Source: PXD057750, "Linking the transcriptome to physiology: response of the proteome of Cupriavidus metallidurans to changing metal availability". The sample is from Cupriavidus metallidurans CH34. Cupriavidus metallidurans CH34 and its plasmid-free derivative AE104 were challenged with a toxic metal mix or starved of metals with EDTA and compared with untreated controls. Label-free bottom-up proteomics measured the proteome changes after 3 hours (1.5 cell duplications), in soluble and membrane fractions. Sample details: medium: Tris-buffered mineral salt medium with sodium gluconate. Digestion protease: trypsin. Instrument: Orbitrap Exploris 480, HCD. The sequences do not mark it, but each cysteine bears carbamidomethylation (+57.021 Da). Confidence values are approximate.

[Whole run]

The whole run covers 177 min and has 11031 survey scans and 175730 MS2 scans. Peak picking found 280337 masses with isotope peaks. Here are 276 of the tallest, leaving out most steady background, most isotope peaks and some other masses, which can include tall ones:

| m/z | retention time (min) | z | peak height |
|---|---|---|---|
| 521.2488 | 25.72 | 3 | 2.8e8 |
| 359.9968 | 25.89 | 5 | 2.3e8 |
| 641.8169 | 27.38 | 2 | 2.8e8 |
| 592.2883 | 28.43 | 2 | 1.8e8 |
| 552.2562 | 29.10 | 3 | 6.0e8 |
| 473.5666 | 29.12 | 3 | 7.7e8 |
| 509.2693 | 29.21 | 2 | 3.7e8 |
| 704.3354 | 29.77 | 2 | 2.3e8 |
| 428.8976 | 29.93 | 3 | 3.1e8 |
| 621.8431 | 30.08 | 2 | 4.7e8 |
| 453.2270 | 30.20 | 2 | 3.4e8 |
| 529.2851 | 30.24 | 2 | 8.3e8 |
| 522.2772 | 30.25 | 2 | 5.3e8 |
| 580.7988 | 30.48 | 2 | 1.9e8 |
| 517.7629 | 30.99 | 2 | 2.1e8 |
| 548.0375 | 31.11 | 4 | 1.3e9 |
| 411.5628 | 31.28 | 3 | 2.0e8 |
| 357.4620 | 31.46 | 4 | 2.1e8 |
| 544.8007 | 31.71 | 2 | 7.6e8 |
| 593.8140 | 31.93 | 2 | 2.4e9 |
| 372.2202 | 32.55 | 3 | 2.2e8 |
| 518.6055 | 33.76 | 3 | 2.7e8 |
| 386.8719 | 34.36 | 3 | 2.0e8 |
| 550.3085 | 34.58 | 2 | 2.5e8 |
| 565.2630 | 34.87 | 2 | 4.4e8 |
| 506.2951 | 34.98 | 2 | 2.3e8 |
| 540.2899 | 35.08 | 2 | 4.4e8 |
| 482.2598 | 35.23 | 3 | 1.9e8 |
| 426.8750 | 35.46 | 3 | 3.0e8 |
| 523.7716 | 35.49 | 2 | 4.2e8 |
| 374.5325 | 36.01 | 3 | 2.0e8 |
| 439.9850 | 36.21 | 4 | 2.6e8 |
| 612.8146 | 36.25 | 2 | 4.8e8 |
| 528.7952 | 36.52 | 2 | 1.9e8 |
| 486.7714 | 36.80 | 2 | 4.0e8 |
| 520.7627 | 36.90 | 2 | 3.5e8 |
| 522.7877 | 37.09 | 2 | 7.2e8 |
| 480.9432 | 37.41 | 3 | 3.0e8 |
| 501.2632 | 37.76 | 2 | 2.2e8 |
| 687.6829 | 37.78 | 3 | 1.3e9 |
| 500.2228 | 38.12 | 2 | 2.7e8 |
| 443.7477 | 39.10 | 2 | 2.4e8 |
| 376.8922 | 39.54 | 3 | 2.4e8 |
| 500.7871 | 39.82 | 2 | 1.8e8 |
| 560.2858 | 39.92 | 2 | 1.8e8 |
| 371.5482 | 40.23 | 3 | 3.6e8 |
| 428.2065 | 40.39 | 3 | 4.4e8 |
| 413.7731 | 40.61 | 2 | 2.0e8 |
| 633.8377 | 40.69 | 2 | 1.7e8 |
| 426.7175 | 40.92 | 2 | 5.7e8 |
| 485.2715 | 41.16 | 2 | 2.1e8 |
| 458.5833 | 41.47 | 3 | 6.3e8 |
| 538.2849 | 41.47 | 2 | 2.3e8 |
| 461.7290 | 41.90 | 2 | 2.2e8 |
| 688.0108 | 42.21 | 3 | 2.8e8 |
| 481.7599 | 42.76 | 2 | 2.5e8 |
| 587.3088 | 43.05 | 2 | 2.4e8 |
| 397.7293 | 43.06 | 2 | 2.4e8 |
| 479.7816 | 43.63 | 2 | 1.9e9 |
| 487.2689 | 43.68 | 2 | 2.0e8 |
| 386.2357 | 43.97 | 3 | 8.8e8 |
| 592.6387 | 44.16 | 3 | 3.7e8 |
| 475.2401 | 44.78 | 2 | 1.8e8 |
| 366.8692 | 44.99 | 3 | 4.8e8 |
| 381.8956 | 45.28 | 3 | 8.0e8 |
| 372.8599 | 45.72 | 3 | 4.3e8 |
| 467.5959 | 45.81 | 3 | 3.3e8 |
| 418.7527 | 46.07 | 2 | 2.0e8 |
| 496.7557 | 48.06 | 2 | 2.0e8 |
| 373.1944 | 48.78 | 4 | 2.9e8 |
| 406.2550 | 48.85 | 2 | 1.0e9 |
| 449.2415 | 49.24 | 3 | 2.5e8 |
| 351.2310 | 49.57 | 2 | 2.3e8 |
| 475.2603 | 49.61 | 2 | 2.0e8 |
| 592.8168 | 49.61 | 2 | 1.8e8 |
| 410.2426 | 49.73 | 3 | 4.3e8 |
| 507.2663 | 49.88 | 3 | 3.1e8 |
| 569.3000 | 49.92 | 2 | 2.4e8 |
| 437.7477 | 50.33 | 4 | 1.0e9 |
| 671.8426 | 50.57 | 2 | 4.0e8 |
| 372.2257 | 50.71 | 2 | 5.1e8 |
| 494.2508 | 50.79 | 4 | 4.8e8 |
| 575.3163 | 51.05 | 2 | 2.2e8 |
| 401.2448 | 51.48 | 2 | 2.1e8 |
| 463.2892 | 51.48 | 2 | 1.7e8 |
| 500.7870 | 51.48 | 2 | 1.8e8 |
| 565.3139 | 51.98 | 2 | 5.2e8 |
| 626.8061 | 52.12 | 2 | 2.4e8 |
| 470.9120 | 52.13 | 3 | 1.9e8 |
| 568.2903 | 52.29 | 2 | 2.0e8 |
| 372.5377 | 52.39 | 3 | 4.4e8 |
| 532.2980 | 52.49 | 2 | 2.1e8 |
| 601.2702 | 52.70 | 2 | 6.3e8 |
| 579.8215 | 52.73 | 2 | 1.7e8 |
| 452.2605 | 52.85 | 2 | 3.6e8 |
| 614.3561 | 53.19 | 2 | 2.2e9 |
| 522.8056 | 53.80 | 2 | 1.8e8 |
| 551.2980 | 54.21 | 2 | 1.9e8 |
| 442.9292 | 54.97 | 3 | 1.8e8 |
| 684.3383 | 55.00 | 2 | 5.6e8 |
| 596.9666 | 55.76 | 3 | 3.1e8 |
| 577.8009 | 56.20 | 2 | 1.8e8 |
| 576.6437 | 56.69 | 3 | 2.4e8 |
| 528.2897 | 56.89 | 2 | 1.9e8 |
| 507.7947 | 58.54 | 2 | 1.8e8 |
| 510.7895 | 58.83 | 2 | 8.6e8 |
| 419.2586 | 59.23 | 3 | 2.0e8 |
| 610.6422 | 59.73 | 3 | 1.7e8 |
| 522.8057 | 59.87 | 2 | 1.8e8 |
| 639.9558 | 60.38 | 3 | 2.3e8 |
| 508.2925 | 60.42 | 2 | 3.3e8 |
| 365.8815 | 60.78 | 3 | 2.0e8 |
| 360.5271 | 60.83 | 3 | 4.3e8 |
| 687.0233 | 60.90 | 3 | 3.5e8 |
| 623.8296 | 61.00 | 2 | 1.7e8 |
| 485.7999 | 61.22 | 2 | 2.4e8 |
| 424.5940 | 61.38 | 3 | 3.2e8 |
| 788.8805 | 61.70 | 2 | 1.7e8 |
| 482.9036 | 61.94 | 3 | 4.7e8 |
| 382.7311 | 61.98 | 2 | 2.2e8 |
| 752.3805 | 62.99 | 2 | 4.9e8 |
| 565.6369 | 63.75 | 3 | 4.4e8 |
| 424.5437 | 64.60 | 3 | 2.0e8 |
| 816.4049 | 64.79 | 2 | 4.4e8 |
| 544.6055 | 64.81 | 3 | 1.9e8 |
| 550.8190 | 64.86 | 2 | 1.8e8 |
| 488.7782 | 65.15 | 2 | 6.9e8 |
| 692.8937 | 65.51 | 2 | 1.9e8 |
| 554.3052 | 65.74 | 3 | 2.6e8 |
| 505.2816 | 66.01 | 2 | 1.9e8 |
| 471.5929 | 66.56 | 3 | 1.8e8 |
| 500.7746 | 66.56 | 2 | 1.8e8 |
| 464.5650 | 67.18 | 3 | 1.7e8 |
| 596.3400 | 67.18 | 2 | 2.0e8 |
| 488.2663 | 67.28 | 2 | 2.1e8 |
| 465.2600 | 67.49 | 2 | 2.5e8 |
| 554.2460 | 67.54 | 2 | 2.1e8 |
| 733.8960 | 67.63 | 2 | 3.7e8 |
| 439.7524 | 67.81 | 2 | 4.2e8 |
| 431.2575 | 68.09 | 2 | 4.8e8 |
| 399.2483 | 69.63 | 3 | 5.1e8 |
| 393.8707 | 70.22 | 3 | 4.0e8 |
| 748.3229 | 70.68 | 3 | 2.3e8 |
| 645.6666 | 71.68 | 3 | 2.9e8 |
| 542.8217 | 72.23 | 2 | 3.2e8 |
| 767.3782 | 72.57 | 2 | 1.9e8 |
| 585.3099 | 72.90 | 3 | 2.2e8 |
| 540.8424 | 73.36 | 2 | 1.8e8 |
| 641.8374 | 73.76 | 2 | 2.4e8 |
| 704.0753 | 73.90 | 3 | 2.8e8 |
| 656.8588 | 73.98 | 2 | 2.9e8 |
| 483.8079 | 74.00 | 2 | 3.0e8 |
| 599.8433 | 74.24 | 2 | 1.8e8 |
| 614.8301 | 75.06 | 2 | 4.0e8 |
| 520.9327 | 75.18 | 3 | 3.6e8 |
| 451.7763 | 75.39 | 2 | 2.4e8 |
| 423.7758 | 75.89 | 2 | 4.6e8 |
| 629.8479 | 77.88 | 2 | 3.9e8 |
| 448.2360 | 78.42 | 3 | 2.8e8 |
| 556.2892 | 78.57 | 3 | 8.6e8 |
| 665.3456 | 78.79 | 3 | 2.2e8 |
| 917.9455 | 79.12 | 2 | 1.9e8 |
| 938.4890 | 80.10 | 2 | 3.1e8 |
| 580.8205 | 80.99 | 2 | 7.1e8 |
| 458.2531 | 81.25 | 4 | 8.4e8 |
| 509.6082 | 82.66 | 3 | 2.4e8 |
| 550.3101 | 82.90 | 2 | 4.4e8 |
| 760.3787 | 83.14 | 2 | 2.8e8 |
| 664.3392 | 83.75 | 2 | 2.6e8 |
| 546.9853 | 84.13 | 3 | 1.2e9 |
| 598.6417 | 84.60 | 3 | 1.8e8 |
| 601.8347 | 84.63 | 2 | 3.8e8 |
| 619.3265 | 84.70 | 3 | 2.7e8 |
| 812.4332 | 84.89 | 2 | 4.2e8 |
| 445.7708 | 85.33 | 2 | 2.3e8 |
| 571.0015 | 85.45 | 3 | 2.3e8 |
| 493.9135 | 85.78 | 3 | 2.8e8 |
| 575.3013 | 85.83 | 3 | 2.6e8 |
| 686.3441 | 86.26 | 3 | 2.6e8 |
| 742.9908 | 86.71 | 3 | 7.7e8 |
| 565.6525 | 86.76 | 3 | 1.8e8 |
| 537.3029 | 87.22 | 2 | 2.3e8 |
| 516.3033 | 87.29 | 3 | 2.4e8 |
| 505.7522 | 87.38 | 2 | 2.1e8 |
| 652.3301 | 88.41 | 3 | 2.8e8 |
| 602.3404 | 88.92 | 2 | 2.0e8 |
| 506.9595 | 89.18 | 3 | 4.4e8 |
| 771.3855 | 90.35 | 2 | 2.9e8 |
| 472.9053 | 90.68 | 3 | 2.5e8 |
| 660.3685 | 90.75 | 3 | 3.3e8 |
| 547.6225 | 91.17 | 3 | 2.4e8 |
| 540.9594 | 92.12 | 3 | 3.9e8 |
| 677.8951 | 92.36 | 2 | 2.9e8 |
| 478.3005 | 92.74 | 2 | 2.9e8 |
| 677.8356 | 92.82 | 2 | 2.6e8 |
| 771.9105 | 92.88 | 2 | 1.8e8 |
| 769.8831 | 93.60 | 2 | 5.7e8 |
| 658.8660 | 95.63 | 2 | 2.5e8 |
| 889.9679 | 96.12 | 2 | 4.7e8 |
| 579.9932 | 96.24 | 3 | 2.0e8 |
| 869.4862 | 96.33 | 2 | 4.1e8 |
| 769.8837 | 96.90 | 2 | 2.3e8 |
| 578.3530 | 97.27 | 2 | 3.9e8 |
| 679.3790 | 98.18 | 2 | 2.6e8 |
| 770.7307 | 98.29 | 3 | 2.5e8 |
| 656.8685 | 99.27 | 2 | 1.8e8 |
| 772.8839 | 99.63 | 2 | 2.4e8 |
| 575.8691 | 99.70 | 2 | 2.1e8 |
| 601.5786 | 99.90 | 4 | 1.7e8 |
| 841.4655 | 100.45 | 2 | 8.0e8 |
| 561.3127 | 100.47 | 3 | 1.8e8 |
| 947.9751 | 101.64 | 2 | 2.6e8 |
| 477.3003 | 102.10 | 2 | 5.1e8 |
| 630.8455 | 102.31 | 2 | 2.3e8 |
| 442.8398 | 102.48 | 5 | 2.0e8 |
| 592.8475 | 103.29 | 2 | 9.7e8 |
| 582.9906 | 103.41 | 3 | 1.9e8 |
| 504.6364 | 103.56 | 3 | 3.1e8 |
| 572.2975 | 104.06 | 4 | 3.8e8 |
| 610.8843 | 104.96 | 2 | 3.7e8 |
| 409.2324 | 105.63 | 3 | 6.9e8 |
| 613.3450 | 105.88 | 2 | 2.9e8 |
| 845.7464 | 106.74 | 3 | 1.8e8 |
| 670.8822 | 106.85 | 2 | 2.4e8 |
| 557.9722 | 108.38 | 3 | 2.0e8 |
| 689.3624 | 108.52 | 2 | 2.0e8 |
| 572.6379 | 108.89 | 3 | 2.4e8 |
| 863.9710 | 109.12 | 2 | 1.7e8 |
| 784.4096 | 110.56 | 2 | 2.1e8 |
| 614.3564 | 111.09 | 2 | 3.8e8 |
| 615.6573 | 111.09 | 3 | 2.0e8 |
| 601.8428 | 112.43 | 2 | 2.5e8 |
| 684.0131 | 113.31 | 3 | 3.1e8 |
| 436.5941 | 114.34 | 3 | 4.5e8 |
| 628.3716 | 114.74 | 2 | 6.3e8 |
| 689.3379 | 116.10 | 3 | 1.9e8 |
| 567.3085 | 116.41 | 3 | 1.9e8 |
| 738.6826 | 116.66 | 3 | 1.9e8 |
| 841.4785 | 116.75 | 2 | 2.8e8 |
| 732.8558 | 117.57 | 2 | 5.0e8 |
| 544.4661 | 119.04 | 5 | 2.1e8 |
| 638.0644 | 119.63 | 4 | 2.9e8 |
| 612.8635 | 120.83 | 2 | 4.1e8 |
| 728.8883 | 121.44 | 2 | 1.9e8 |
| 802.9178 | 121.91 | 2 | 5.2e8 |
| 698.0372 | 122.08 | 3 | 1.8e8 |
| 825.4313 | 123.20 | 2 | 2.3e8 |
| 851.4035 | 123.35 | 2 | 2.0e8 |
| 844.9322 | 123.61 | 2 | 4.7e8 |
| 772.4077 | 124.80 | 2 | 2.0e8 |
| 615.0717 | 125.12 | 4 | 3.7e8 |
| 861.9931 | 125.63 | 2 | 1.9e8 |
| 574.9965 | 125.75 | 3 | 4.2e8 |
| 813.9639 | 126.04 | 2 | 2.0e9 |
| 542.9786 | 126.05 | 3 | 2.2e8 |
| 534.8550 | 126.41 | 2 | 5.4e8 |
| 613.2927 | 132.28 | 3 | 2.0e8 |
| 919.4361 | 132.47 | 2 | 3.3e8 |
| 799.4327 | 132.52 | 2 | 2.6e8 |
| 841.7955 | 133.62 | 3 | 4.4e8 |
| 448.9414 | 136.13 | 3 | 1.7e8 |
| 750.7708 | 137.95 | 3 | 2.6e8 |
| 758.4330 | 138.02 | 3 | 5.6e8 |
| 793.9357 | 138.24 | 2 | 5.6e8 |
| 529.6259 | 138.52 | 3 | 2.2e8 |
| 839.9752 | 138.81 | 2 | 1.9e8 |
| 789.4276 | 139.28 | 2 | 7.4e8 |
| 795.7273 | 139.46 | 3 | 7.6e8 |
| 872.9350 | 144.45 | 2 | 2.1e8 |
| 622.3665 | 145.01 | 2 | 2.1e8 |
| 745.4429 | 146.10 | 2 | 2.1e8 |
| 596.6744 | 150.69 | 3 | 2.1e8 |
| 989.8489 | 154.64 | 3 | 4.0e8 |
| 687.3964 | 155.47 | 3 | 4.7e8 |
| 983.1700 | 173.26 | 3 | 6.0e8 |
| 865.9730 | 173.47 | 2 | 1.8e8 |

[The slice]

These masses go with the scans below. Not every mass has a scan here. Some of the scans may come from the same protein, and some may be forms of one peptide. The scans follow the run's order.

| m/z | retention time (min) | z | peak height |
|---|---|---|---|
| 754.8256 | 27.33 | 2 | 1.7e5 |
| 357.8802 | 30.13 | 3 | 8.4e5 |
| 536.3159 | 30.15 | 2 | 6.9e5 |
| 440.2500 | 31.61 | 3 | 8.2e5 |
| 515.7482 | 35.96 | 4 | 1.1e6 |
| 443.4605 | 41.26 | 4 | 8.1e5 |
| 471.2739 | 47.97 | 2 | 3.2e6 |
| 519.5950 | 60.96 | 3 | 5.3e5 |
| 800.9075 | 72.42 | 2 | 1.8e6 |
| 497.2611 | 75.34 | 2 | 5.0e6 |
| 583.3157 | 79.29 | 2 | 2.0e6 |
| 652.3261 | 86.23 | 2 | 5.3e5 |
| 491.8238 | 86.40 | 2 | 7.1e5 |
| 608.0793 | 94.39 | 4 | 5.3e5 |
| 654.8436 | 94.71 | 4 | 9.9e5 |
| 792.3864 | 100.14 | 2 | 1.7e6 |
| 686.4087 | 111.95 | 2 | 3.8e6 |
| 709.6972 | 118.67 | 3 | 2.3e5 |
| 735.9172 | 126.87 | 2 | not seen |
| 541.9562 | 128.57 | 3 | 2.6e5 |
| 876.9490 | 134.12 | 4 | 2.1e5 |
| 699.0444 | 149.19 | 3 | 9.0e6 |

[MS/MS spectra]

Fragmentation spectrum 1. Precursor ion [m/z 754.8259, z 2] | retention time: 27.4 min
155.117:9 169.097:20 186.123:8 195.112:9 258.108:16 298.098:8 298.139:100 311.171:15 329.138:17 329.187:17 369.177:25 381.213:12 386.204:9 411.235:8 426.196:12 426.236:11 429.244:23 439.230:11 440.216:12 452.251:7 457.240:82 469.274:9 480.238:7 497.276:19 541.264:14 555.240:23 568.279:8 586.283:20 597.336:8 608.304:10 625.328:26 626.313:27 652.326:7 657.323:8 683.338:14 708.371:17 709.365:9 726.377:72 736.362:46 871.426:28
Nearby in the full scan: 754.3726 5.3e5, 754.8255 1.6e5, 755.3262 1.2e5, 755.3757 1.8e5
Proposed peptide: YGEAGCPPSDSVNR (prob. 0.60) or something else (prob. 0.40)
From: L-carnitine dehydratase/bile acid-inducible protein F (CoA-transferase family) (Rmet_3808, Q1LGP8), if the peptide is right
Explained peaks:
155.117 9 unassigned
169.097 20 unassigned
186.123 8 unassigned
195.112 9 unassigned
258.108 16 unassigned
298.098 8 unassigned
298.139 100 unassigned
311.171 15 unassigned
329.138 17 unassigned
329.187 17 unassigned
369.177 25 unassigned
381.213 12 unassigned
386.204 9 unassigned
411.235 8 unassigned
426.196 12 unassigned
426.236 11 unassigned
429.244 23 unassigned
439.230 11 unassigned
440.216 12 unassigned
452.251 7 unassigned
457.240 82 unassigned
469.274 9 unassigned
480.238 7 unassigned
497.276 19 unassigned
541.264 14 unassigned
555.240 23 unassigned
568.279 8 unassigned
586.283 20 unassigned
597.336 8 unassigned
608.304 10 unassigned
625.328 26 unassigned
626.313 27 unassigned
652.326 7 unassigned
657.323 8 unassigned
683.338 14 unassigned
708.371 17 unassigned
709.365 9 unassigned
726.377 72 unassigned
736.362 46 unassigned
871.426 28 y8

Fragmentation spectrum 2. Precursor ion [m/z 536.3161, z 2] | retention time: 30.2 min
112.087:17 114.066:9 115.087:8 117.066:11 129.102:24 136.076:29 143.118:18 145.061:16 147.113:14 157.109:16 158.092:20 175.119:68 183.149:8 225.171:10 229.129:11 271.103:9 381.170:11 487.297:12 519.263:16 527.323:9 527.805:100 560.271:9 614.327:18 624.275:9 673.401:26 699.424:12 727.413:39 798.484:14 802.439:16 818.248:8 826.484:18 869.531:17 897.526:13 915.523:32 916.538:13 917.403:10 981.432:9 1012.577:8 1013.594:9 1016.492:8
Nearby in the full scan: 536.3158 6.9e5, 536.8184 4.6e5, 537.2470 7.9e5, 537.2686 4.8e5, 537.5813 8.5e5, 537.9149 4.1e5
Proposed peptide: RLESAGLVAR (prob. 0.99)
From: Organic hydroperoxide resistance transcriptional regulator, MarR-family (ohrR, Q1LH85)
Explained peaks:
112.087 17 imm. R-NH3
114.066 9 unassigned
115.087 8 unassigned
117.066 11 unassigned
129.102 24 unassigned
136.076 29 unassigned
143.118 18 unassigned
145.061 16 unassigned
147.113 14 unassigned
157.109 16 y1-H2O
158.092 20 y1-NH3
175.119 68 y1
183.149 8 unassigned
225.171 10 unassigned
229.129 11 y2-NH3
271.103 9 unassigned
381.170 11 unassigned
487.297 12 unassigned
519.263 16 unassigned
527.323 9 unassigned
527.805 100 p-NH3++
560.271 9 unassigned
614.327 18 b6
624.275 9 unassigned
673.401 26 y7
699.424 12 unassigned
727.413 39 b7
798.484 14 a8
802.439 16 y8
818.248 8 unassigned
826.484 18 b8
869.531 17 unassigned
897.526 13 b9
915.523 32 y9
916.538 13 unassigned
917.403 10 unassigned
981.432 9 unassigned
1012.577 8 unassigned
1013.594 9 unassigned
1016.492 8 unassigned

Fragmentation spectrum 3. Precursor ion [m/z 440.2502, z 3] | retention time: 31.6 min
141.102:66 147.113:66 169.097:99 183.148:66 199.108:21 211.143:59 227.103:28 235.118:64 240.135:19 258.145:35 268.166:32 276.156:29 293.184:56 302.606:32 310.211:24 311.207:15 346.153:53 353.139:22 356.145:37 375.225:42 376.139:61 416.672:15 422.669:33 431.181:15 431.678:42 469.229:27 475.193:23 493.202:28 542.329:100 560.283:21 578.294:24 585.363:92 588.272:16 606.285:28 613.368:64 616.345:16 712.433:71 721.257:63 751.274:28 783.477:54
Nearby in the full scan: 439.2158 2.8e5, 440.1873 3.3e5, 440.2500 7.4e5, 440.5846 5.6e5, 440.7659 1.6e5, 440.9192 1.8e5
Proposed peptide: HPEELKPLVEK (prob. 0.99)
From: Oxidoreductase (Rmet_5883, Q1LAT4)
Explained peaks:
141.102 66 unassigned
147.113 66 y1
169.097 99 unassigned
183.148 66 unassigned
199.108 21 unassigned
211.143 59 unassigned
227.103 28 unassigned
235.118 64 b2
240.135 19 unassigned
258.145 35 y2-H2O
268.166 32 unassigned
276.156 29 y2
293.184 56 y5++
302.606 32 unassigned
310.211 24 int(PLV)
311.207 15 unassigned
346.153 53 b3-H2O
353.139 22 unassigned
356.145 37 int(PEE)
375.225 42 y3
376.139 61 unassigned
416.672 15 unassigned
422.669 33 unassigned
431.181 15 unassigned
431.678 42 unassigned
469.229 27 int(PEEL)
475.193 23 b4-H2O
493.202 28 b4
542.329 100 unassigned
560.283 21 unassigned
578.294 24 a5
585.363 92 y5
588.272 16 b5-H2O
606.285 28 b5
613.368 64 unassigned
616.345 16 unassigned
712.433 71 unassigned
721.257 63 unassigned
751.274 28 unassigned
783.477 54 unassigned

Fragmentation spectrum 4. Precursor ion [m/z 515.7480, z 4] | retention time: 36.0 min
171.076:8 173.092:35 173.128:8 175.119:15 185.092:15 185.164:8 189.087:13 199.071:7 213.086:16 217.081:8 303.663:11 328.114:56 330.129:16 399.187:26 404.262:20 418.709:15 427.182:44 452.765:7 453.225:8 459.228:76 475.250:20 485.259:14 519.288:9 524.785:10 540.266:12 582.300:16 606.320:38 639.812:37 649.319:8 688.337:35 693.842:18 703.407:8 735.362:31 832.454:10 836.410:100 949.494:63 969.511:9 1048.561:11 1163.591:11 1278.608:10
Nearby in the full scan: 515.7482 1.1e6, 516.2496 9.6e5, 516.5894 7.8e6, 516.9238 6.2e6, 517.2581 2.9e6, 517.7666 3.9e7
Proposed peptide: ESLQSEGCTVHEADTLKR (prob. 0.90)
From: Two component transcriptional regulator, winged helix family (kdpE, Q1LSE8)
Explained peaks:
171.076 8 unassigned
173.092 35 unassigned
173.128 8 unassigned
175.119 15 y1
185.092 15 unassigned
185.164 8 unassigned
189.087 13 a2
199.071 7 b2-H2O
213.086 16 unassigned
217.081 8 b2
303.663 11 unassigned
328.114 56 unassigned
330.129 16 unassigned
399.187 26 unassigned
404.262 20 unassigned
418.709 15 unassigned
427.182 44 unassigned
452.765 7 unassigned
453.225 8 unassigned
459.228 76 unassigned
475.250 20 unassigned
485.259 14 y8++
519.288 9 unassigned
524.785 10 unassigned
540.266 12 unassigned
582.300 16 unassigned
606.320 38 unassigned
639.812 37 unassigned
649.319 8 unassigned
688.337 35 unassigned
693.842 18 y12++
703.407 8 y6
735.362 31 unassigned
832.454 10 y7
836.410 100 unassigned
949.494 63 unassigned
969.511 9 y8
1048.561 11 unassigned
1163.591 11 unassigned
1278.608 10 unassigned
Probably mixed in: ATPDDVITESDKTR (3+, m/z 516.59): 173.092 (b2), 404.262 (y3), 519.288 (y4), 606.320 (y5), 735.362 (y6), 836.410 (y7), 949.494 (y8), 1048.561 (y9), 1163.591 (y10), 1278.608 (y11)

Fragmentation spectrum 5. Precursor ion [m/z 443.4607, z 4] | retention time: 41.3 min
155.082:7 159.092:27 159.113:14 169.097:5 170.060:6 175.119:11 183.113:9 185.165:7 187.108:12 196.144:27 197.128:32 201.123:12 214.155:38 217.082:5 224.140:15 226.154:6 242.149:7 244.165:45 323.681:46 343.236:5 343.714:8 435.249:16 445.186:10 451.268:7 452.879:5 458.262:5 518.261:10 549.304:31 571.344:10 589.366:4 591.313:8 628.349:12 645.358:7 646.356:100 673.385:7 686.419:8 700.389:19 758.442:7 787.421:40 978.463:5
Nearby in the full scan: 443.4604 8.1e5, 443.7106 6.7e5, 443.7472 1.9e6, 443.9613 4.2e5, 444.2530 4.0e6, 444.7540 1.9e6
Proposed peptide: EVWGPSHSESSHYLR (prob. 0.35) or something else (prob. 0.65)
From: Two component transcriptional regulator, winged helix family (kdpE, Q1LSE8), if the peptide is right
Explained peaks:
155.082 7 unassigned
159.092 27 imm. W
159.113 14 unassigned
169.097 5 unassigned
170.060 6 unassigned
175.119 11 y1
183.113 9 unassigned
185.165 7 unassigned
187.108 12 unassigned
196.144 27 unassigned
197.128 32 unassigned
201.123 12 a2
214.155 38 unassigned
217.082 5 unassigned
224.140 15 unassigned
226.154 6 unassigned
242.149 7 unassigned
244.165 45 unassigned
323.681 46 unassigned
343.236 5 unassigned
343.714 8 unassigned
435.249 16 unassigned
445.186 10 unassigned
451.268 7 y3
452.879 5 y12+++
458.262 5 unassigned
518.261 10 unassigned
549.304 31 unassigned
571.344 10 unassigned
589.366 4 unassigned
591.313 8 unassigned
628.349 12 unassigned
645.358 7 unassigned
646.356 100 unassigned
673.385 7 unassigned
686.419 8 unassigned
700.389 19 unassigned
758.442 7 unassigned
787.421 40 unassigned
978.463 5 y8
Probably mixed in: VSELDVPK (2+, m/z 443.75): 187.108 (b2), 244.165 (y2), 343.236 (y3), 458.262 (y4), 571.344 (y5), 700.389 (y6), 787.421 (y7)

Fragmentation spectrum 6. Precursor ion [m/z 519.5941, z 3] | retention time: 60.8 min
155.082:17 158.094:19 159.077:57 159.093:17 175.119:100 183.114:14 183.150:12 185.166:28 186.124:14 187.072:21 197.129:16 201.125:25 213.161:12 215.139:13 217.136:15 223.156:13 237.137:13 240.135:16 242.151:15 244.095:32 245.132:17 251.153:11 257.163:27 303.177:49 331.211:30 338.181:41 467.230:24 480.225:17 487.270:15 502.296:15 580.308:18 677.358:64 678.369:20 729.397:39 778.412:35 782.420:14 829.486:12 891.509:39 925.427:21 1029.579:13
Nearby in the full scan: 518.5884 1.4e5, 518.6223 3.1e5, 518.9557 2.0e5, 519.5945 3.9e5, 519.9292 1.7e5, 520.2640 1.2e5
Proposed peptide: GEDQVHLTPIEYR (prob. 0.99)
From: Two component transcriptional regulator, winged helix family (kdpE, Q1LSE8)
Explained peaks:
155.082 17 unassigned
158.094 19 y1-NH3
159.077 57 a2
159.093 17 unassigned
175.119 100 y1
183.114 14 unassigned
183.150 12 unassigned
185.166 28 unassigned
186.124 14 unassigned
187.072 21 b2
197.129 16 int(LT-H2O)
201.125 25 unassigned
213.161 12 unassigned
215.139 13 int(LT)
217.136 15 unassigned
223.156 13 int(HL-CO)
237.137 13 int(VH)
240.135 16 unassigned
242.151 15 unassigned
244.095 32 int(DQ)
245.132 17 unassigned
251.153 11 int(HL)
257.163 27 unassigned
303.177 49 unassigned
331.211 30 unassigned
338.181 41 y2
467.230 24 y3
480.225 17 b9-H2O++
487.270 15 unassigned
502.296 15 unassigned
580.308 18 y4
677.358 64 y5
678.369 20 unassigned
729.397 39 unassigned
778.412 35 y6
782.420 14 unassigned
829.486 12 unassigned
891.509 39 y7
925.427 21 unassigned
1029.579 13 unassigned

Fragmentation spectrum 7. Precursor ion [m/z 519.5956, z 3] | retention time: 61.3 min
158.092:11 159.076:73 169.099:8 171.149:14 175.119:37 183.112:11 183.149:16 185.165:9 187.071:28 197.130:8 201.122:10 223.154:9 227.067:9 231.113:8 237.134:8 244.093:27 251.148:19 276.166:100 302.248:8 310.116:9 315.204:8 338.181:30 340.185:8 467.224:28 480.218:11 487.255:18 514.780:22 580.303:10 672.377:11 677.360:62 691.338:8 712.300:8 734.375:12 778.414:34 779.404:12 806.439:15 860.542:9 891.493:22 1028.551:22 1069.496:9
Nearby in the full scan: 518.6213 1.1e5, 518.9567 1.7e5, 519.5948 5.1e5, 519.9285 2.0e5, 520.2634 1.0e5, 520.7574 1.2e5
Same precursor as scan 6. The peaks in common include scan 6's b2, y1, y2, y3, y4, y5, y6 and y7.
Proposed peptide: GEDQVHLTPIEYR (prob. 0.99)
From: Two component transcriptional regulator, winged helix family (kdpE, Q1LSE8)
Explained peaks:
158.092 11 y1-NH3
159.076 73 a2
169.099 8 unassigned
171.149 14 unassigned
175.119 37 y1
183.112 11 unassigned
183.149 16 unassigned
185.165 9 unassigned
187.071 28 b2
197.130 8 unassigned
201.122 10 unassigned
223.154 9 int(HL-CO)
227.067 9 unassigned
231.113 8 unassigned
237.134 8 int(VH)
244.093 27 int(DQ)
251.148 19 int(HL)
276.166 100 unassigned
302.248 8 unassigned
310.116 9 unassigned
315.204 8 unassigned
338.181 30 y2
340.185 8 int(PIE)
467.224 28 y3
480.218 11 int(DQVH)
487.255 18 unassigned
514.780 22 y8++
580.303 10 y4
672.377 11 unassigned
677.360 62 y5
691.338 8 unassigned
712.300 8 unassigned
734.375 12 unassigned
778.414 34 y6
779.404 12 unassigned
806.439 15 unassigned
860.542 9 unassigned
891.493 22 y7
1028.551 22 y8
1069.496 9 unassigned

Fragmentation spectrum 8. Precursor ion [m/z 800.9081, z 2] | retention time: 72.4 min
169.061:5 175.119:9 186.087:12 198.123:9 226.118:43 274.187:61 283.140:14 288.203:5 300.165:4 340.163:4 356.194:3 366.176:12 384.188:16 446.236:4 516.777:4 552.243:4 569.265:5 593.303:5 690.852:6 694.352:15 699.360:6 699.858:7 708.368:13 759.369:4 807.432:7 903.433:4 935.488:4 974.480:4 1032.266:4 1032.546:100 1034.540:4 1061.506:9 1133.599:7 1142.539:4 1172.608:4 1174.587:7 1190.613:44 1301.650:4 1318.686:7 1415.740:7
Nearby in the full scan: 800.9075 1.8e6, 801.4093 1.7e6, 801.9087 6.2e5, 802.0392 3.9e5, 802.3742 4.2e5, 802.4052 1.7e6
Proposed peptide: ANPQGTPQITFGDVR (prob. 0.99)
From: Two component transcriptional regulator, winged helix family (kdpE, Q1LSE8)
Explained peaks:
169.061 5 b2-NH3
175.119 9 y1
186.087 12 b2
198.123 9 int(PQ-CO)
226.118 43 int(PQ)
274.187 61 y2
283.140 14 b3
288.203 5 unassigned
300.165 4 unassigned
340.163 4 int(NPQ)
356.194 3 unassigned
366.176 12 unassigned
384.188 16 int(PQGT)
446.236 4 y4
516.777 4 y9++
552.243 4 b6-NH3
569.265 5 b6
593.303 5 y5
690.852 6 unassigned
694.352 15 y6
699.360 6 y13-H2O++
699.858 7 y13-NH3++
708.368 13 y13++
759.369 4 unassigned
807.432 7 y7
903.433 4 unassigned
935.488 4 y8
974.480 4 unassigned
1032.266 4 unassigned
1032.546 100 y9
1034.540 4 unassigned
1061.506 9 unassigned
1133.599 7 y10
1142.539 4 unassigned
1172.608 4 y11-H2O
1174.587 7 unassigned
1190.613 44 y11
1301.650 4 y12-NH3
1318.686 7 y12
1415.740 7 y13

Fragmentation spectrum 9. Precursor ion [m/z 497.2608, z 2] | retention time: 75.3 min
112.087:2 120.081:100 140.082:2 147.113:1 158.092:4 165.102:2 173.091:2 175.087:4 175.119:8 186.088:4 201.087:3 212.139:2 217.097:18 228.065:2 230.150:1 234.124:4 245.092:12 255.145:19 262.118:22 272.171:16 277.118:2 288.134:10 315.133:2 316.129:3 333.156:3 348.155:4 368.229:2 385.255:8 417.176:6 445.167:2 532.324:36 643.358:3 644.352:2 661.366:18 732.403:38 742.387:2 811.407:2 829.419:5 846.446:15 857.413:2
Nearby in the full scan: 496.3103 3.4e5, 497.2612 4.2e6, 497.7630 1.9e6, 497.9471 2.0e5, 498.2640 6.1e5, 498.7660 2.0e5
Proposed peptide: FNAEFLPR (prob. 0.99)
From: DUF5594 domain-containing protein (Rmet_2703, Q1LJV0)
Explained peaks:
112.087 2 imm. R-NH3
120.081 100 imm. F
140.082 2 unassigned
147.113 1 unassigned
158.092 4 y1-NH3
165.102 2 unassigned
173.091 2 int(AE-CO)
175.087 4 unassigned
175.119 8 y1
186.088 4 int(NA)
201.087 3 int(AE)
212.139 2 unassigned
217.097 18 unassigned
228.065 2 unassigned
230.150 1 unassigned
234.124 4 a2
245.092 12 b2-NH3
255.145 19 y2-NH3
262.118 22 b2
272.171 16 y2
277.118 2 int(EF)
288.134 10 unassigned
315.133 2 unassigned
316.129 3 b3-NH3
333.156 3 b3
348.155 4 int(AEF)
368.229 2 y3-NH3
385.255 8 y3
417.176 6 unassigned
445.167 2 b4-NH3
532.324 36 y4
643.358 3 y5-H2O
644.352 2 unassigned
661.366 18 y5
732.403 38 y6
742.387 2 unassigned
811.407 2 unassigned
829.419 5 y7-NH3
846.446 15 y7
857.413 2 unassigned

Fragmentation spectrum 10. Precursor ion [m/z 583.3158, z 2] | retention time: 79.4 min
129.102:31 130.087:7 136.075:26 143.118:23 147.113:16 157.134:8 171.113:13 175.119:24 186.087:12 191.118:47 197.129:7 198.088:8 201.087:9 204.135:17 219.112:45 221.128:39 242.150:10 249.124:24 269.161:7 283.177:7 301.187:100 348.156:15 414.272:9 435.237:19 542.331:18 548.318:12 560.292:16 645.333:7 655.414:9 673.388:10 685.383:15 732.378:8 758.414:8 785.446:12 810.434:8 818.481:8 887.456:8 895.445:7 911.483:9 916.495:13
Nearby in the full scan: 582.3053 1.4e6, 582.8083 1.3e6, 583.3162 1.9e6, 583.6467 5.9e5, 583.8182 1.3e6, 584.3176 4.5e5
Proposed peptide: FAEYLGALPGK (prob. 0.99)
From: DUF5594 domain-containing protein (Rmet_2703, Q1LJV0)
Explained peaks:
129.102 31 y1-H2O
130.087 7 y1-NH3
136.075 26 imm. Y
143.118 23 int(LG-CO)
147.113 16 y1
157.134 8 unassigned
171.113 13 int(LG)
175.119 24 unassigned
186.087 12 unassigned
191.118 47 a2
197.129 7 unassigned
198.088 8 unassigned
201.087 9 int(AE)
204.135 17 y2
219.112 45 b2
221.128 39 unassigned
242.150 10 int(LGA)
249.124 24 unassigned
269.161 7 unassigned
283.177 7 y3-H2O
301.187 100 y3
348.156 15 b3
414.272 9 y4
435.237 19 unassigned
542.331 18 y6
548.318 12 unassigned
560.292 16 unassigned
645.333 7 unassigned
655.414 9 y7
673.388 10 unassigned
685.383 15 unassigned
732.378 8 unassigned
758.414 8 unassigned
785.446 12 unassigned
810.434 8 unassigned
818.481 8 y8
887.456 8 unassigned
895.445 7 unassigned
911.483 9 unassigned
916.495 13 unassigned

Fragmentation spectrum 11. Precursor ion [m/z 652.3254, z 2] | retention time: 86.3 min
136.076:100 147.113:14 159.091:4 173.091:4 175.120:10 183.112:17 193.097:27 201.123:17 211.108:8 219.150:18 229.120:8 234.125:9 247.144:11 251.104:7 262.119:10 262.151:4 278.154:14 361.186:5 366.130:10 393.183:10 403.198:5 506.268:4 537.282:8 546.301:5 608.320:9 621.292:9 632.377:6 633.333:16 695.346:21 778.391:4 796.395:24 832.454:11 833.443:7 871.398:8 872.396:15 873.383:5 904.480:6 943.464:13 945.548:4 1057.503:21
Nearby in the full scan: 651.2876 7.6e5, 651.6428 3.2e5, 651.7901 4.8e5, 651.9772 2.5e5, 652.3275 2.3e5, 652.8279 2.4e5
Proposed peptide: VFNFTSAGSFAR (prob. 0.99)
From: Oxidoreductase (Rmet_5883, Q1LAT4)
Explained peaks:
136.076 100 unassigned
147.113 14 unassigned
159.091 4 unassigned
173.091 4 unassigned
175.120 10 y1
183.112 17 unassigned
193.097 27 unassigned
201.123 17 unassigned
211.108 8 unassigned
219.150 18 a2
229.120 8 unassigned
234.125 9 unassigned
247.144 11 b2
251.104 7 unassigned
262.119 10 unassigned
262.151 4 unassigned
278.154 14 unassigned
361.186 5 b3
366.130 10 unassigned
393.183 10 unassigned
403.198 5 unassigned
506.268 4 unassigned
537.282 8 y5
546.301 5 unassigned
608.320 9 y6
621.292 9 unassigned
632.377 6 unassigned
633.333 16 unassigned
695.346 21 y7
778.391 4 y8-H2O
796.395 24 y8
832.454 11 unassigned
833.443 7 unassigned
871.398 8 unassigned
872.396 15 unassigned
873.383 5 unassigned
904.480 6 unassigned
943.464 13 y9
945.548 4 unassigned
1057.503 21 y10

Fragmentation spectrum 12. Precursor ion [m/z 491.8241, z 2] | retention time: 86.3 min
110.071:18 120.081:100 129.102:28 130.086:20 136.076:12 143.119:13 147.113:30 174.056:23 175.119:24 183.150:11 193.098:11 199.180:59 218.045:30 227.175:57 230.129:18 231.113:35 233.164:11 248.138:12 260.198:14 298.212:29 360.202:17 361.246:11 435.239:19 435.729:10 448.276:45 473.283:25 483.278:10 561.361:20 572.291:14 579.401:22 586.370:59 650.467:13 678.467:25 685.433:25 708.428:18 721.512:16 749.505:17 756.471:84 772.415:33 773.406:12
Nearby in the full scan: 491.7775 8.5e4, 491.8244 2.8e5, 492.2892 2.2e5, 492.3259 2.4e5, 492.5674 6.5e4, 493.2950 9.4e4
Proposed peptide: LLAVLIANR (prob. 0.99)
From: Two component transcriptional regulator, winged helix family (kdpE, Q1LSE8)
Explained peaks:
110.071 18 unassigned
120.081 100 unassigned
129.102 28 unassigned
130.086 20 unassigned
136.076 12 unassigned
143.119 13 unassigned
147.113 30 unassigned
174.056 23 unassigned
175.119 24 y1
183.150 11 unassigned
193.098 11 unassigned
199.180 59 a2
218.045 30 unassigned
227.175 57 b2
230.129 18 unassigned
231.113 35 unassigned
233.164 11 unassigned
248.138 12 unassigned
260.198 14 unassigned
298.212 29 b3
360.202 17 y3
361.246 11 unassigned
435.239 19 unassigned
435.729 10 unassigned
448.276 45 unassigned
473.283 25 y4
483.278 10 unassigned
561.361 20 unassigned
572.291 14 unassigned
579.401 22 unassigned
586.370 59 y5
650.467 13 unassigned
678.467 25 unassigned
685.433 25 y6
708.428 18 unassigned
721.512 16 unassigned
749.505 17 unassigned
756.471 84 y7
772.415 33 unassigned
773.406 12 unassigned

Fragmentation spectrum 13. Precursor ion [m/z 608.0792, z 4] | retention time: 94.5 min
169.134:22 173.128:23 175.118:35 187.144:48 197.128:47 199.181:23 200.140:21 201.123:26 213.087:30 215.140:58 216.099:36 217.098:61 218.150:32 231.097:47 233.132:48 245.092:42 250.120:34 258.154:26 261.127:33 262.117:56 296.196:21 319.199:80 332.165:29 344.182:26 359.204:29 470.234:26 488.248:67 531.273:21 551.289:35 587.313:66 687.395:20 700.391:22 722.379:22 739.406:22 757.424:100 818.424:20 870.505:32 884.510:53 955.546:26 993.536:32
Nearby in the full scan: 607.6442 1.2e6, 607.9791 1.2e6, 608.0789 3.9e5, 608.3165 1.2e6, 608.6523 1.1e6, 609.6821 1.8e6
Proposed peptide: HKLEVDPAQPAHLLTEVGVGYR (prob. 0.60) or something else (prob. 0.40)
From: Two component transcriptional regulator, winged helix family (kdpE, Q1LSE8), if the peptide is right
Explained peaks:
169.134 22 unassigned
173.128 23 unassigned
175.118 35 y1
187.144 48 unassigned
197.128 47 unassigned
199.181 23 unassigned
200.140 21 unassigned
201.123 26 unassigned
213.087 30 unassigned
215.140 58 unassigned
216.099 36 unassigned
217.098 61 unassigned
218.150 32 unassigned
231.097 47 unassigned
233.132 48 unassigned
245.092 42 unassigned
250.120 34 unassigned
258.154 26 unassigned
261.127 33 unassigned
262.117 56 unassigned
296.196 21 unassigned
319.199 80 unassigned
332.165 29 unassigned
344.182 26 unassigned
359.204 29 unassigned
470.234 26 unassigned
488.248 67 unassigned
531.273 21 unassigned
551.289 35 y5
587.313 66 unassigned
687.395 20 unassigned
700.391 22 unassigned
722.379 22 b6
739.406 22 unassigned
757.424 100 unassigned
818.424 20 unassigned
870.505 32 unassigned
884.510 53 unassigned
955.546 26 unassigned
993.536 32 y9

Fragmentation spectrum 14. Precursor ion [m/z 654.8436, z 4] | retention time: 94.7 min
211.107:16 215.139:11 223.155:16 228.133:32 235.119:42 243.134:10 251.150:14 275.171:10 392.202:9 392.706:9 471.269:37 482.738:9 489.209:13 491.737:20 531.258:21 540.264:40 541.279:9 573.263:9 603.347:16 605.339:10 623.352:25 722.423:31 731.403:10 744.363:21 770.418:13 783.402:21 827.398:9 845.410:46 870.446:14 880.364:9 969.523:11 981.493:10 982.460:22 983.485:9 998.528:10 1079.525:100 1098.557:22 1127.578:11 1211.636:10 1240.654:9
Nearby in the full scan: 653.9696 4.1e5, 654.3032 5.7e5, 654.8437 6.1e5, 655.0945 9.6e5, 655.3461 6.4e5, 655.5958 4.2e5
Proposed peptide: VQSIFHGTLNVELVPHTSADQPAR (prob. 0.90)
From: DUF5594 domain-containing protein (Rmet_2703, Q1LJV0)
Explained peaks:
211.107 16 b2-NH3
215.139 11 int(TL)
223.155 16 unassigned
228.133 32 b2
235.119 42 int(PH)
243.134 10 int(EL)
251.150 14 unassigned
275.171 10 unassigned
392.202 9 unassigned
392.706 9 unassigned
471.269 37 y4
482.738 9 y9-H2O++
489.209 13 unassigned
491.737 20 y9++
531.258 21 y10-H2O++
540.264 40 y10++
541.279 9 unassigned
573.263 9 unassigned
603.347 16 unassigned
605.339 10 unassigned
623.352 25 unassigned
722.423 31 unassigned
731.403 10 unassigned
744.363 21 y7
770.418 13 unassigned
783.402 21 unassigned
827.398 9 y8-H2O
845.410 46 y8
870.446 14 b8
880.364 9 unassigned
969.523 11 unassigned
981.493 10 unassigned
982.460 22 y9
983.485 9 unassigned
998.528 10 unassigned
1079.525 100 y10
1098.557 22 unassigned
1127.578 11 unassigned
1211.636 10 unassigned
1240.654 9 unassigned

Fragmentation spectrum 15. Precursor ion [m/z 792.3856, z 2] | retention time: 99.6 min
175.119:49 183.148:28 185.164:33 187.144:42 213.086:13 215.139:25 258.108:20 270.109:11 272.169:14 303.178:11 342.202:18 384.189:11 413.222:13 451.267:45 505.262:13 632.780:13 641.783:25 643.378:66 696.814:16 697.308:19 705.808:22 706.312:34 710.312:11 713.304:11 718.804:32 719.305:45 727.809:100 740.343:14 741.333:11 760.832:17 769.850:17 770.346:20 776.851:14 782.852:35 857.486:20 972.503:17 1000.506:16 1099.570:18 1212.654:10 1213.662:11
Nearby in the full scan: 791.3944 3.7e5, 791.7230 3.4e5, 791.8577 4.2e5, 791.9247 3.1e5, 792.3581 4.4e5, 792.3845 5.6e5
Proposed peptide: YGLDYDSLSALNPR (prob. 0.50) or something else (prob. 0.50)
From: L-carnitine dehydratase/bile acid-inducible protein F (CoA-transferase family) (Rmet_3808, Q1LGP8), if the peptide is right
Explained peaks:
175.119 49 y1
183.148 28 unassigned
185.164 33 unassigned
187.144 42 unassigned
213.086 13 unassigned
215.139 25 unassigned
258.108 20 unassigned
270.109 11 unassigned
272.169 14 y2
303.178 11 unassigned
342.202 18 unassigned
384.189 11 unassigned
413.222 13 unassigned
451.267 45 unassigned
505.262 13 unassigned
632.780 13 unassigned
641.783 25 unassigned
643.378 66 unassigned
696.814 16 unassigned
697.308 19 unassigned
705.808 22 unassigned
706.312 34 unassigned
710.312 11 unassigned
713.304 11 unassigned
718.804 32 unassigned
719.305 45 unassigned
727.809 100 unassigned
740.343 14 unassigned
741.333 11 unassigned
760.832 17 unassigned
769.850 17 unassigned
770.346 20 unassigned
776.851 14 unassigned
782.852 35 unassigned
857.486 20 y8
972.503 17 y9
1000.506 16 unassigned
1099.570 18 unassigned
1212.654 10 unassigned
1213.662 11 unassigned

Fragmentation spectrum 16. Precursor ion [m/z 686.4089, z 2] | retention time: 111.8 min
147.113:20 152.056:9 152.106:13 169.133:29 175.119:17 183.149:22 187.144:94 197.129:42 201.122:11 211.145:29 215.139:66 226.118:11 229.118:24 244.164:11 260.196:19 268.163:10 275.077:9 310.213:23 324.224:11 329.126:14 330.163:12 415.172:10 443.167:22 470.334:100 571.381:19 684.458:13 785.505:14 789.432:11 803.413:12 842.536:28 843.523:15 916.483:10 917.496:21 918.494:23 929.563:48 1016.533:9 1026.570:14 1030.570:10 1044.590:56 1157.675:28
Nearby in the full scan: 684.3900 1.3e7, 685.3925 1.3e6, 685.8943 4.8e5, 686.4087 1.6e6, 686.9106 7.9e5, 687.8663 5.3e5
Proposed peptide: LTLDSGTLTPLLK (prob. 0.99)
From: Organic hydroperoxide resistance transcriptional regulator, MarR-family (ohrR, Q1LH85)
Explained peaks:
147.113 20 y1
152.056 9 unassigned
152.106 13 unassigned
169.133 29 unassigned
175.119 17 unassigned
183.149 22 int(PL-CO)
187.144 94 a2
197.129 42 b2-H2O
201.122 11 int(LD-CO)
211.145 29 int(PL)
215.139 66 b2
226.118 11 unassigned
229.118 24 int(LD)
244.164 11 unassigned
260.196 19 y2
268.163 10 unassigned
275.077 9 unassigned
310.213 23 b3-H2O
324.224 11 unassigned
329.126 14 unassigned
330.163 12 int(TLD)
415.172 10 unassigned
443.167 22 unassigned
470.334 100 y4
571.381 19 y5
684.458 13 y6
785.505 14 y7
789.432 11 unassigned
803.413 12 unassigned
842.536 28 y8
843.523 15 unassigned
916.483 10 unassigned
917.496 21 unassigned
918.494 23 unassigned
929.563 48 y9
1016.533 9 unassigned
1026.570 14 y10-H2O
1030.570 10 unassigned
1044.590 56 y10
1157.675 28 y11

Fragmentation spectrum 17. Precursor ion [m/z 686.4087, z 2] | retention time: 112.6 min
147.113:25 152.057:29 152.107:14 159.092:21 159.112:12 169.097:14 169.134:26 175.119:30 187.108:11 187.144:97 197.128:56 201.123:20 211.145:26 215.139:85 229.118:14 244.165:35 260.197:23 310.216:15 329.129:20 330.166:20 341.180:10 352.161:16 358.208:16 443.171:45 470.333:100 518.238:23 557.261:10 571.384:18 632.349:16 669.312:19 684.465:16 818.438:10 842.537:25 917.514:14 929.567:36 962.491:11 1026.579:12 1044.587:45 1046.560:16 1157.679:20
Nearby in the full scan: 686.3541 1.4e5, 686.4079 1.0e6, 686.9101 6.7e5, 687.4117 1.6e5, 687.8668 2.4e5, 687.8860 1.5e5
The same precursor as scan 16. Shared peaks include scan 16's y2, y4, y5, y6, y8, y9, y10 and y11.
Proposed peptide: LTLDSGTLTPLLK (prob. 0.99)
From: Organic hydroperoxide resistance transcriptional regulator, MarR-family (ohrR, Q1LH85)
Explained peaks:
147.113 25 y1
152.057 29 unassigned
152.107 14 unassigned
159.092 21 unassigned
159.112 12 unassigned
169.097 14 unassigned
169.134 26 unassigned
175.119 30 unassigned
187.108 11 unassigned
187.144 97 a2
197.128 56 b2-H2O
201.123 20 int(LD-CO)
211.145 26 int(PL)
215.139 85 b2
229.118 14 int(LD)
244.165 35 unassigned
260.197 23 y2
310.216 15 b3-H2O
329.129 20 unassigned
330.166 20 int(TLD)
341.180 10 unassigned
352.161 16 unassigned
358.208 16 unassigned
443.171 45 unassigned
470.333 100 y4
518.238 23 unassigned
557.261 10 unassigned
571.384 18 y5
632.349 16 unassigned
669.312 19 unassigned
684.465 16 y6
818.438 10 unassigned
842.537 25 y8
917.514 14 unassigned
929.567 36 y9
962.491 11 unassigned
1026.579 12 y10-H2O
1044.587 45 y10
1046.560 16 unassigned
1157.679 20 y11

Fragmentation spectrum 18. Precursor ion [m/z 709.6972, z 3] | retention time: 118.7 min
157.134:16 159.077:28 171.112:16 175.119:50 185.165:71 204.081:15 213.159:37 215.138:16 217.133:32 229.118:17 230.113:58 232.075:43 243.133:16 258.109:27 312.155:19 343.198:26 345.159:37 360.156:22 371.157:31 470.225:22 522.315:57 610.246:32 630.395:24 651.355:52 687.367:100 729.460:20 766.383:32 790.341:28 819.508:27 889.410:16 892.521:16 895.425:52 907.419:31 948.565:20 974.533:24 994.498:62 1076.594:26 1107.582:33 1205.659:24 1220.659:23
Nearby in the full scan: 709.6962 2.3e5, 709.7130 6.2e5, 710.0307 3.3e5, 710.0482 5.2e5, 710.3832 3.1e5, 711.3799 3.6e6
Proposed peptide: PFDYSPTVLLVEDEPHIR (prob. 0.99)
From: Two component transcriptional regulator, winged helix family (kdpE, Q1LSE8)
Explained peaks:
157.134 16 unassigned
159.077 28 unassigned
171.112 16 unassigned
175.119 50 y1
185.165 71 int(VL-CO)
204.081 15 unassigned
213.159 37 int(VL)
215.138 16 unassigned
217.133 32 a2
229.118 17 int(VE)
230.113 58 unassigned
232.075 43 unassigned
243.133 16 unassigned
258.109 27 unassigned
312.155 19 unassigned
343.198 26 unassigned
345.159 37 unassigned
360.156 22 b3
371.157 31 unassigned
470.225 22 unassigned
522.315 57 y4
610.246 32 b5
630.395 24 unassigned
651.355 52 y5
687.367 100 unassigned
729.460 20 unassigned
766.383 32 y6
790.341 28 b7-H2O
819.508 27 unassigned
889.410 16 b8-H2O
892.521 16 unassigned
895.425 52 y7
907.419 31 b8
948.565 20 unassigned
974.533 24 unassigned
994.498 62 y8
1076.594 26 unassigned
1107.582 33 y9
1205.659 24 unassigned
1220.659 23 y10

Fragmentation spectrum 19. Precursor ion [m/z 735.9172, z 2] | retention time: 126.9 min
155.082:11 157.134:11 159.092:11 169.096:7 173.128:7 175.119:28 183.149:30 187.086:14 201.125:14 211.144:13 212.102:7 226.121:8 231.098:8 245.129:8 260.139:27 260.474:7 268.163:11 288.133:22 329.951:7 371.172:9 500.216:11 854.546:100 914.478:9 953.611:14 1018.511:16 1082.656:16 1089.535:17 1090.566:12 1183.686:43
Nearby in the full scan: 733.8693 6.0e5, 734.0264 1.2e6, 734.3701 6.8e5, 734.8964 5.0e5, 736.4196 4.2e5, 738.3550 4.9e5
Proposed peptide: TWTEVPVLVLSAR (prob. 0.90)
From: Two component transcriptional regulator, winged helix family (kdpE, Q1LSE8)
Explained peaks:
155.082 11 unassigned
157.134 11 unassigned
159.092 11 imm. W
169.096 7 unassigned
173.128 7 int(LS-CO)
175.119 28 y1
183.149 30 unassigned
187.086 14 unassigned
201.125 14 int(LS)
211.144 13 unassigned
212.102 7 unassigned
226.121 8 unassigned
231.098 8 int(TE)
245.129 8 unassigned
260.139 27 a2
260.474 7 unassigned
268.163 11 unassigned
288.133 22 b2
329.951 7 unassigned
371.172 9 b3-H2O
500.216 11 b4-H2O
854.546 100 y8
914.478 9 unassigned
953.611 14 y9
1018.511 16 unassigned
1082.656 16 y10
1089.535 17 unassigned
1090.566 12 unassigned
1183.686 43 y11

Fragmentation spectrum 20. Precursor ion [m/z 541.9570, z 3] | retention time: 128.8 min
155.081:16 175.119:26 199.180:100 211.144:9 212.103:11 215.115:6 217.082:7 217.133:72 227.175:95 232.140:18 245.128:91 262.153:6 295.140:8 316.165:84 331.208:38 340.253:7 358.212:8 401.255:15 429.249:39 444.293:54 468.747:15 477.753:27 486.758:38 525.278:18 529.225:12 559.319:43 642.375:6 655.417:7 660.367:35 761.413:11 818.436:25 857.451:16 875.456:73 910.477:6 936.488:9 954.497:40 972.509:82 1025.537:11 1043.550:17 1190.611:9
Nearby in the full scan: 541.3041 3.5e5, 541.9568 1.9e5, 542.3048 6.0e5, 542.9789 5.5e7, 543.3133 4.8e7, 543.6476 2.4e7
Proposed peptide: unassigned

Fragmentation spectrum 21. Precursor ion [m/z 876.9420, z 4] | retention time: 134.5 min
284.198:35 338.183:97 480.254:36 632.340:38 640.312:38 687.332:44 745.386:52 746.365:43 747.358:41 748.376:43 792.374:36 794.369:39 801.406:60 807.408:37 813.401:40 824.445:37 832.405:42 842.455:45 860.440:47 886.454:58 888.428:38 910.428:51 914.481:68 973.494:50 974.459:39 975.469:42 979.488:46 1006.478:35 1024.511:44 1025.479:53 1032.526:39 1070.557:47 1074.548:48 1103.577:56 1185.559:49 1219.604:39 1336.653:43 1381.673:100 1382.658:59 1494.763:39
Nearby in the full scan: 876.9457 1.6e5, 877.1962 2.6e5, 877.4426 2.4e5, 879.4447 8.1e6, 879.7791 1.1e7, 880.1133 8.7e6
Proposed peptide: no reliable match

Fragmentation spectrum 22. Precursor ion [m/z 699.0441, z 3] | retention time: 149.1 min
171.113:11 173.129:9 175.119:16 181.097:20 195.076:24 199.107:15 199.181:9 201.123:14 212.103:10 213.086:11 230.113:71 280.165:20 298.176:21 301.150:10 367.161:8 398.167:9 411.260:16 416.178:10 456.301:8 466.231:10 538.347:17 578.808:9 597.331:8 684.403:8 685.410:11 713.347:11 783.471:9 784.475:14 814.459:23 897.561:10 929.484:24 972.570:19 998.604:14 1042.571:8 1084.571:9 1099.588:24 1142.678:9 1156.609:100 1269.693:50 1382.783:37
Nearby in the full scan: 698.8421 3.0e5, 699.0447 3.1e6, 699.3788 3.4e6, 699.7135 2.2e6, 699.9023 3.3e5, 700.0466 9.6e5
Proposed peptide: TQADPTVLLGGLDFEHLLR (prob. 0.99)
From: DUF5594 domain-containing protein (Rmet_2703, Q1LJV0)
Explained peaks:
171.113 11 int(LG)
173.129 9 int(TV-CO)
175.119 16 y1
181.097 20 int(PT-H2O)
195.076 24 unassigned
199.107 15 int(PT)
199.181 9 unassigned
201.123 14 int(TV)
212.103 10 b2-H2O
213.086 11 b2-NH3
230.113 71 b2
280.165 20 int(PTV-H2O)
298.176 21 int(PTV)
301.150 10 b3
367.161 8 unassigned
398.167 9 b4-H2O
411.260 16 int(PTVL)
416.178 10 b4
456.301 8 unassigned
466.231 10 unassigned
538.347 17 y4
578.808 9 y10++
597.331 8 unassigned
684.403 8 unassigned
685.410 11 unassigned
713.347 11 b7
783.471 9 unassigned
784.475 14 unassigned
814.459 23 y6
897.561 10 unassigned
929.484 24 y7
972.570 19 unassigned
998.604 14 unassigned
1042.571 8 y8
1084.571 9 unassigned
1099.588 24 y9
1142.678 9 unassigned
1156.609 100 y10
1269.693 50 y11
1382.783 37 y12

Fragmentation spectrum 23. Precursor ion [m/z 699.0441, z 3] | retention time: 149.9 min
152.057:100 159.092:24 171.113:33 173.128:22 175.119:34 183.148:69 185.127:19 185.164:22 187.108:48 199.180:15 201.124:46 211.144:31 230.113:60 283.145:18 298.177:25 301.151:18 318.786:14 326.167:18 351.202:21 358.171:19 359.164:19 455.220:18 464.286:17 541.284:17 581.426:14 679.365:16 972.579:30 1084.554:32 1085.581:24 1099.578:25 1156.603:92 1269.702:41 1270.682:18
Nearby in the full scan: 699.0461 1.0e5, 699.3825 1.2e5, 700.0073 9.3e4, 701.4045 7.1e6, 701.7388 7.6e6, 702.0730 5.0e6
Same precursor as scan 22. The peaks in common include that scan's b2, b3, y1, y9, y10 and y11.
Proposed peptide: TQADPTVLLGGLDFEHLLR (prob. 0.90)
From: DUF5594 domain-containing protein (Rmet_2703, Q1LJV0)
Explained peaks:
152.057 100 unassigned
159.092 24 unassigned
171.113 33 unassigned
173.128 22 unassigned
175.119 34 y1
183.148 69 unassigned
185.127 19 unassigned
185.164 22 unassigned
187.108 48 unassigned
199.180 15 unassigned
201.124 46 unassigned
211.144 31 unassigned
230.113 60 b2
283.145 18 b3-H2O
298.177 25 int(PTV)
301.151 18 b3
318.786 14 unassigned
326.167 18 unassigned
351.202 21 unassigned
358.171 19 unassigned
359.164 19 unassigned
455.220 18 unassigned
464.286 17 unassigned
541.284 17 y9-H2O++
581.426 14 unassigned
679.365 16 unassigned
972.579 30 unassigned
1084.554 32 unassigned
1085.581 24 unassigned
1099.578 25 y9
1156.603 92 y10
1269.702 41 y11
1270.682 18 unassigned

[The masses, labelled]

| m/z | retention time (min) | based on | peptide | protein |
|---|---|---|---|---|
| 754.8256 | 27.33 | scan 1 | YGEAGCPPSDSVNR (uncertain) | L-carnitine dehydratase/bile acid-inducible protein F (CoA-transferase family) (Q1LGP8), if the peptide is right |
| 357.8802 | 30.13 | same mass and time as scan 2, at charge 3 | RLESAGLVAR | ohrR |
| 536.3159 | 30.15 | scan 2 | RLESAGLVAR | ohrR |
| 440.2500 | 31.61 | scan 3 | HPEELKPLVEK | Oxidoreductase (Q1LAT4) |
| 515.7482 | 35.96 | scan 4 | ESLQSEGCTVHEADTLKR | kdpE |
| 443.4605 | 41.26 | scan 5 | EVWGPSHSESSHYLR (only a guess) | kdpE, if the peptide is right |
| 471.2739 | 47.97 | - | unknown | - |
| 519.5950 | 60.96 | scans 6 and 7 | GEDQVHLTPIEYR | kdpE |
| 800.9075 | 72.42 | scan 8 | ANPQGTPQITFGDVR | kdpE |
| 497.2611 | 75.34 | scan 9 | FNAEFLPR | DUF5594 domain-containing protein (Q1LJV0) |
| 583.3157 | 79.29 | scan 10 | FAEYLGALPGK | DUF5594 domain-containing protein (Q1LJV0) |
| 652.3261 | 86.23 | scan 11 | VFNFTSAGSFAR | Oxidoreductase (Q1LAT4) |
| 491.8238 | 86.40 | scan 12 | LLAVLIANR | kdpE |
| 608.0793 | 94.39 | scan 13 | HKLEVDPAQPAHLLTEVGVGYR (uncertain) | kdpE, if the peptide is right |
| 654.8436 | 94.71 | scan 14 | VQSIFHGTLNVELVPHTSADQPAR | DUF5594 domain-containing protein (Q1LJV0) |
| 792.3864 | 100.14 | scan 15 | YGLDYDSLSALNPR (only a guess) | L-carnitine dehydratase/bile acid-inducible protein F (CoA-transferase family) (Q1LGP8), if the peptide is right |
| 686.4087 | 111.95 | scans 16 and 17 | LTLDSGTLTPLLK | ohrR |
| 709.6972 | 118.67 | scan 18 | PFDYSPTVLLVEDEPHIR | kdpE |
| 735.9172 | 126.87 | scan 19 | TWTEVPVLVLSAR | kdpE |
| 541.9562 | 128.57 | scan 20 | unknown | - |
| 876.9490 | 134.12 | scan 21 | unknown | - |
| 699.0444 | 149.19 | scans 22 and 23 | TQADPTVLLGGLDFEHLLR | DUF5594 domain-containing protein (Q1LJV0) |

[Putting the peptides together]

- Scans 2, 16 and 17: 2 peptides of Organic hydroperoxide resistance transcriptional regulator, MarR-family (ohrR, Q1LH85). These scans cover residues 76-98 of its 162 residues.
- Scans 3 and 11: 2 peptides of Oxidoreductase (Rmet_5883, Q1LAT4). These scans cover residues 73-83 and 165-176 of its 249 residues.
- Scans 4, 6, 7, 8, 12, 18 and 19: 6 peptides of Two component transcriptional regulator, winged helix family (kdpE, Q1LSE8). These scans cover residues 2-19, 24-41, 74-86, 127-141 and 152-173 of its 231 residues. Scans 5 and 13 may belong here too.
- Scans 9, 10, 14, 22 and 23: 4 peptides of DUF5594 domain-containing protein (Rmet_2703, Q1LJV0). These scans cover residues 9-16, 21-44, 85-95 and 111-129 of its 129 residues.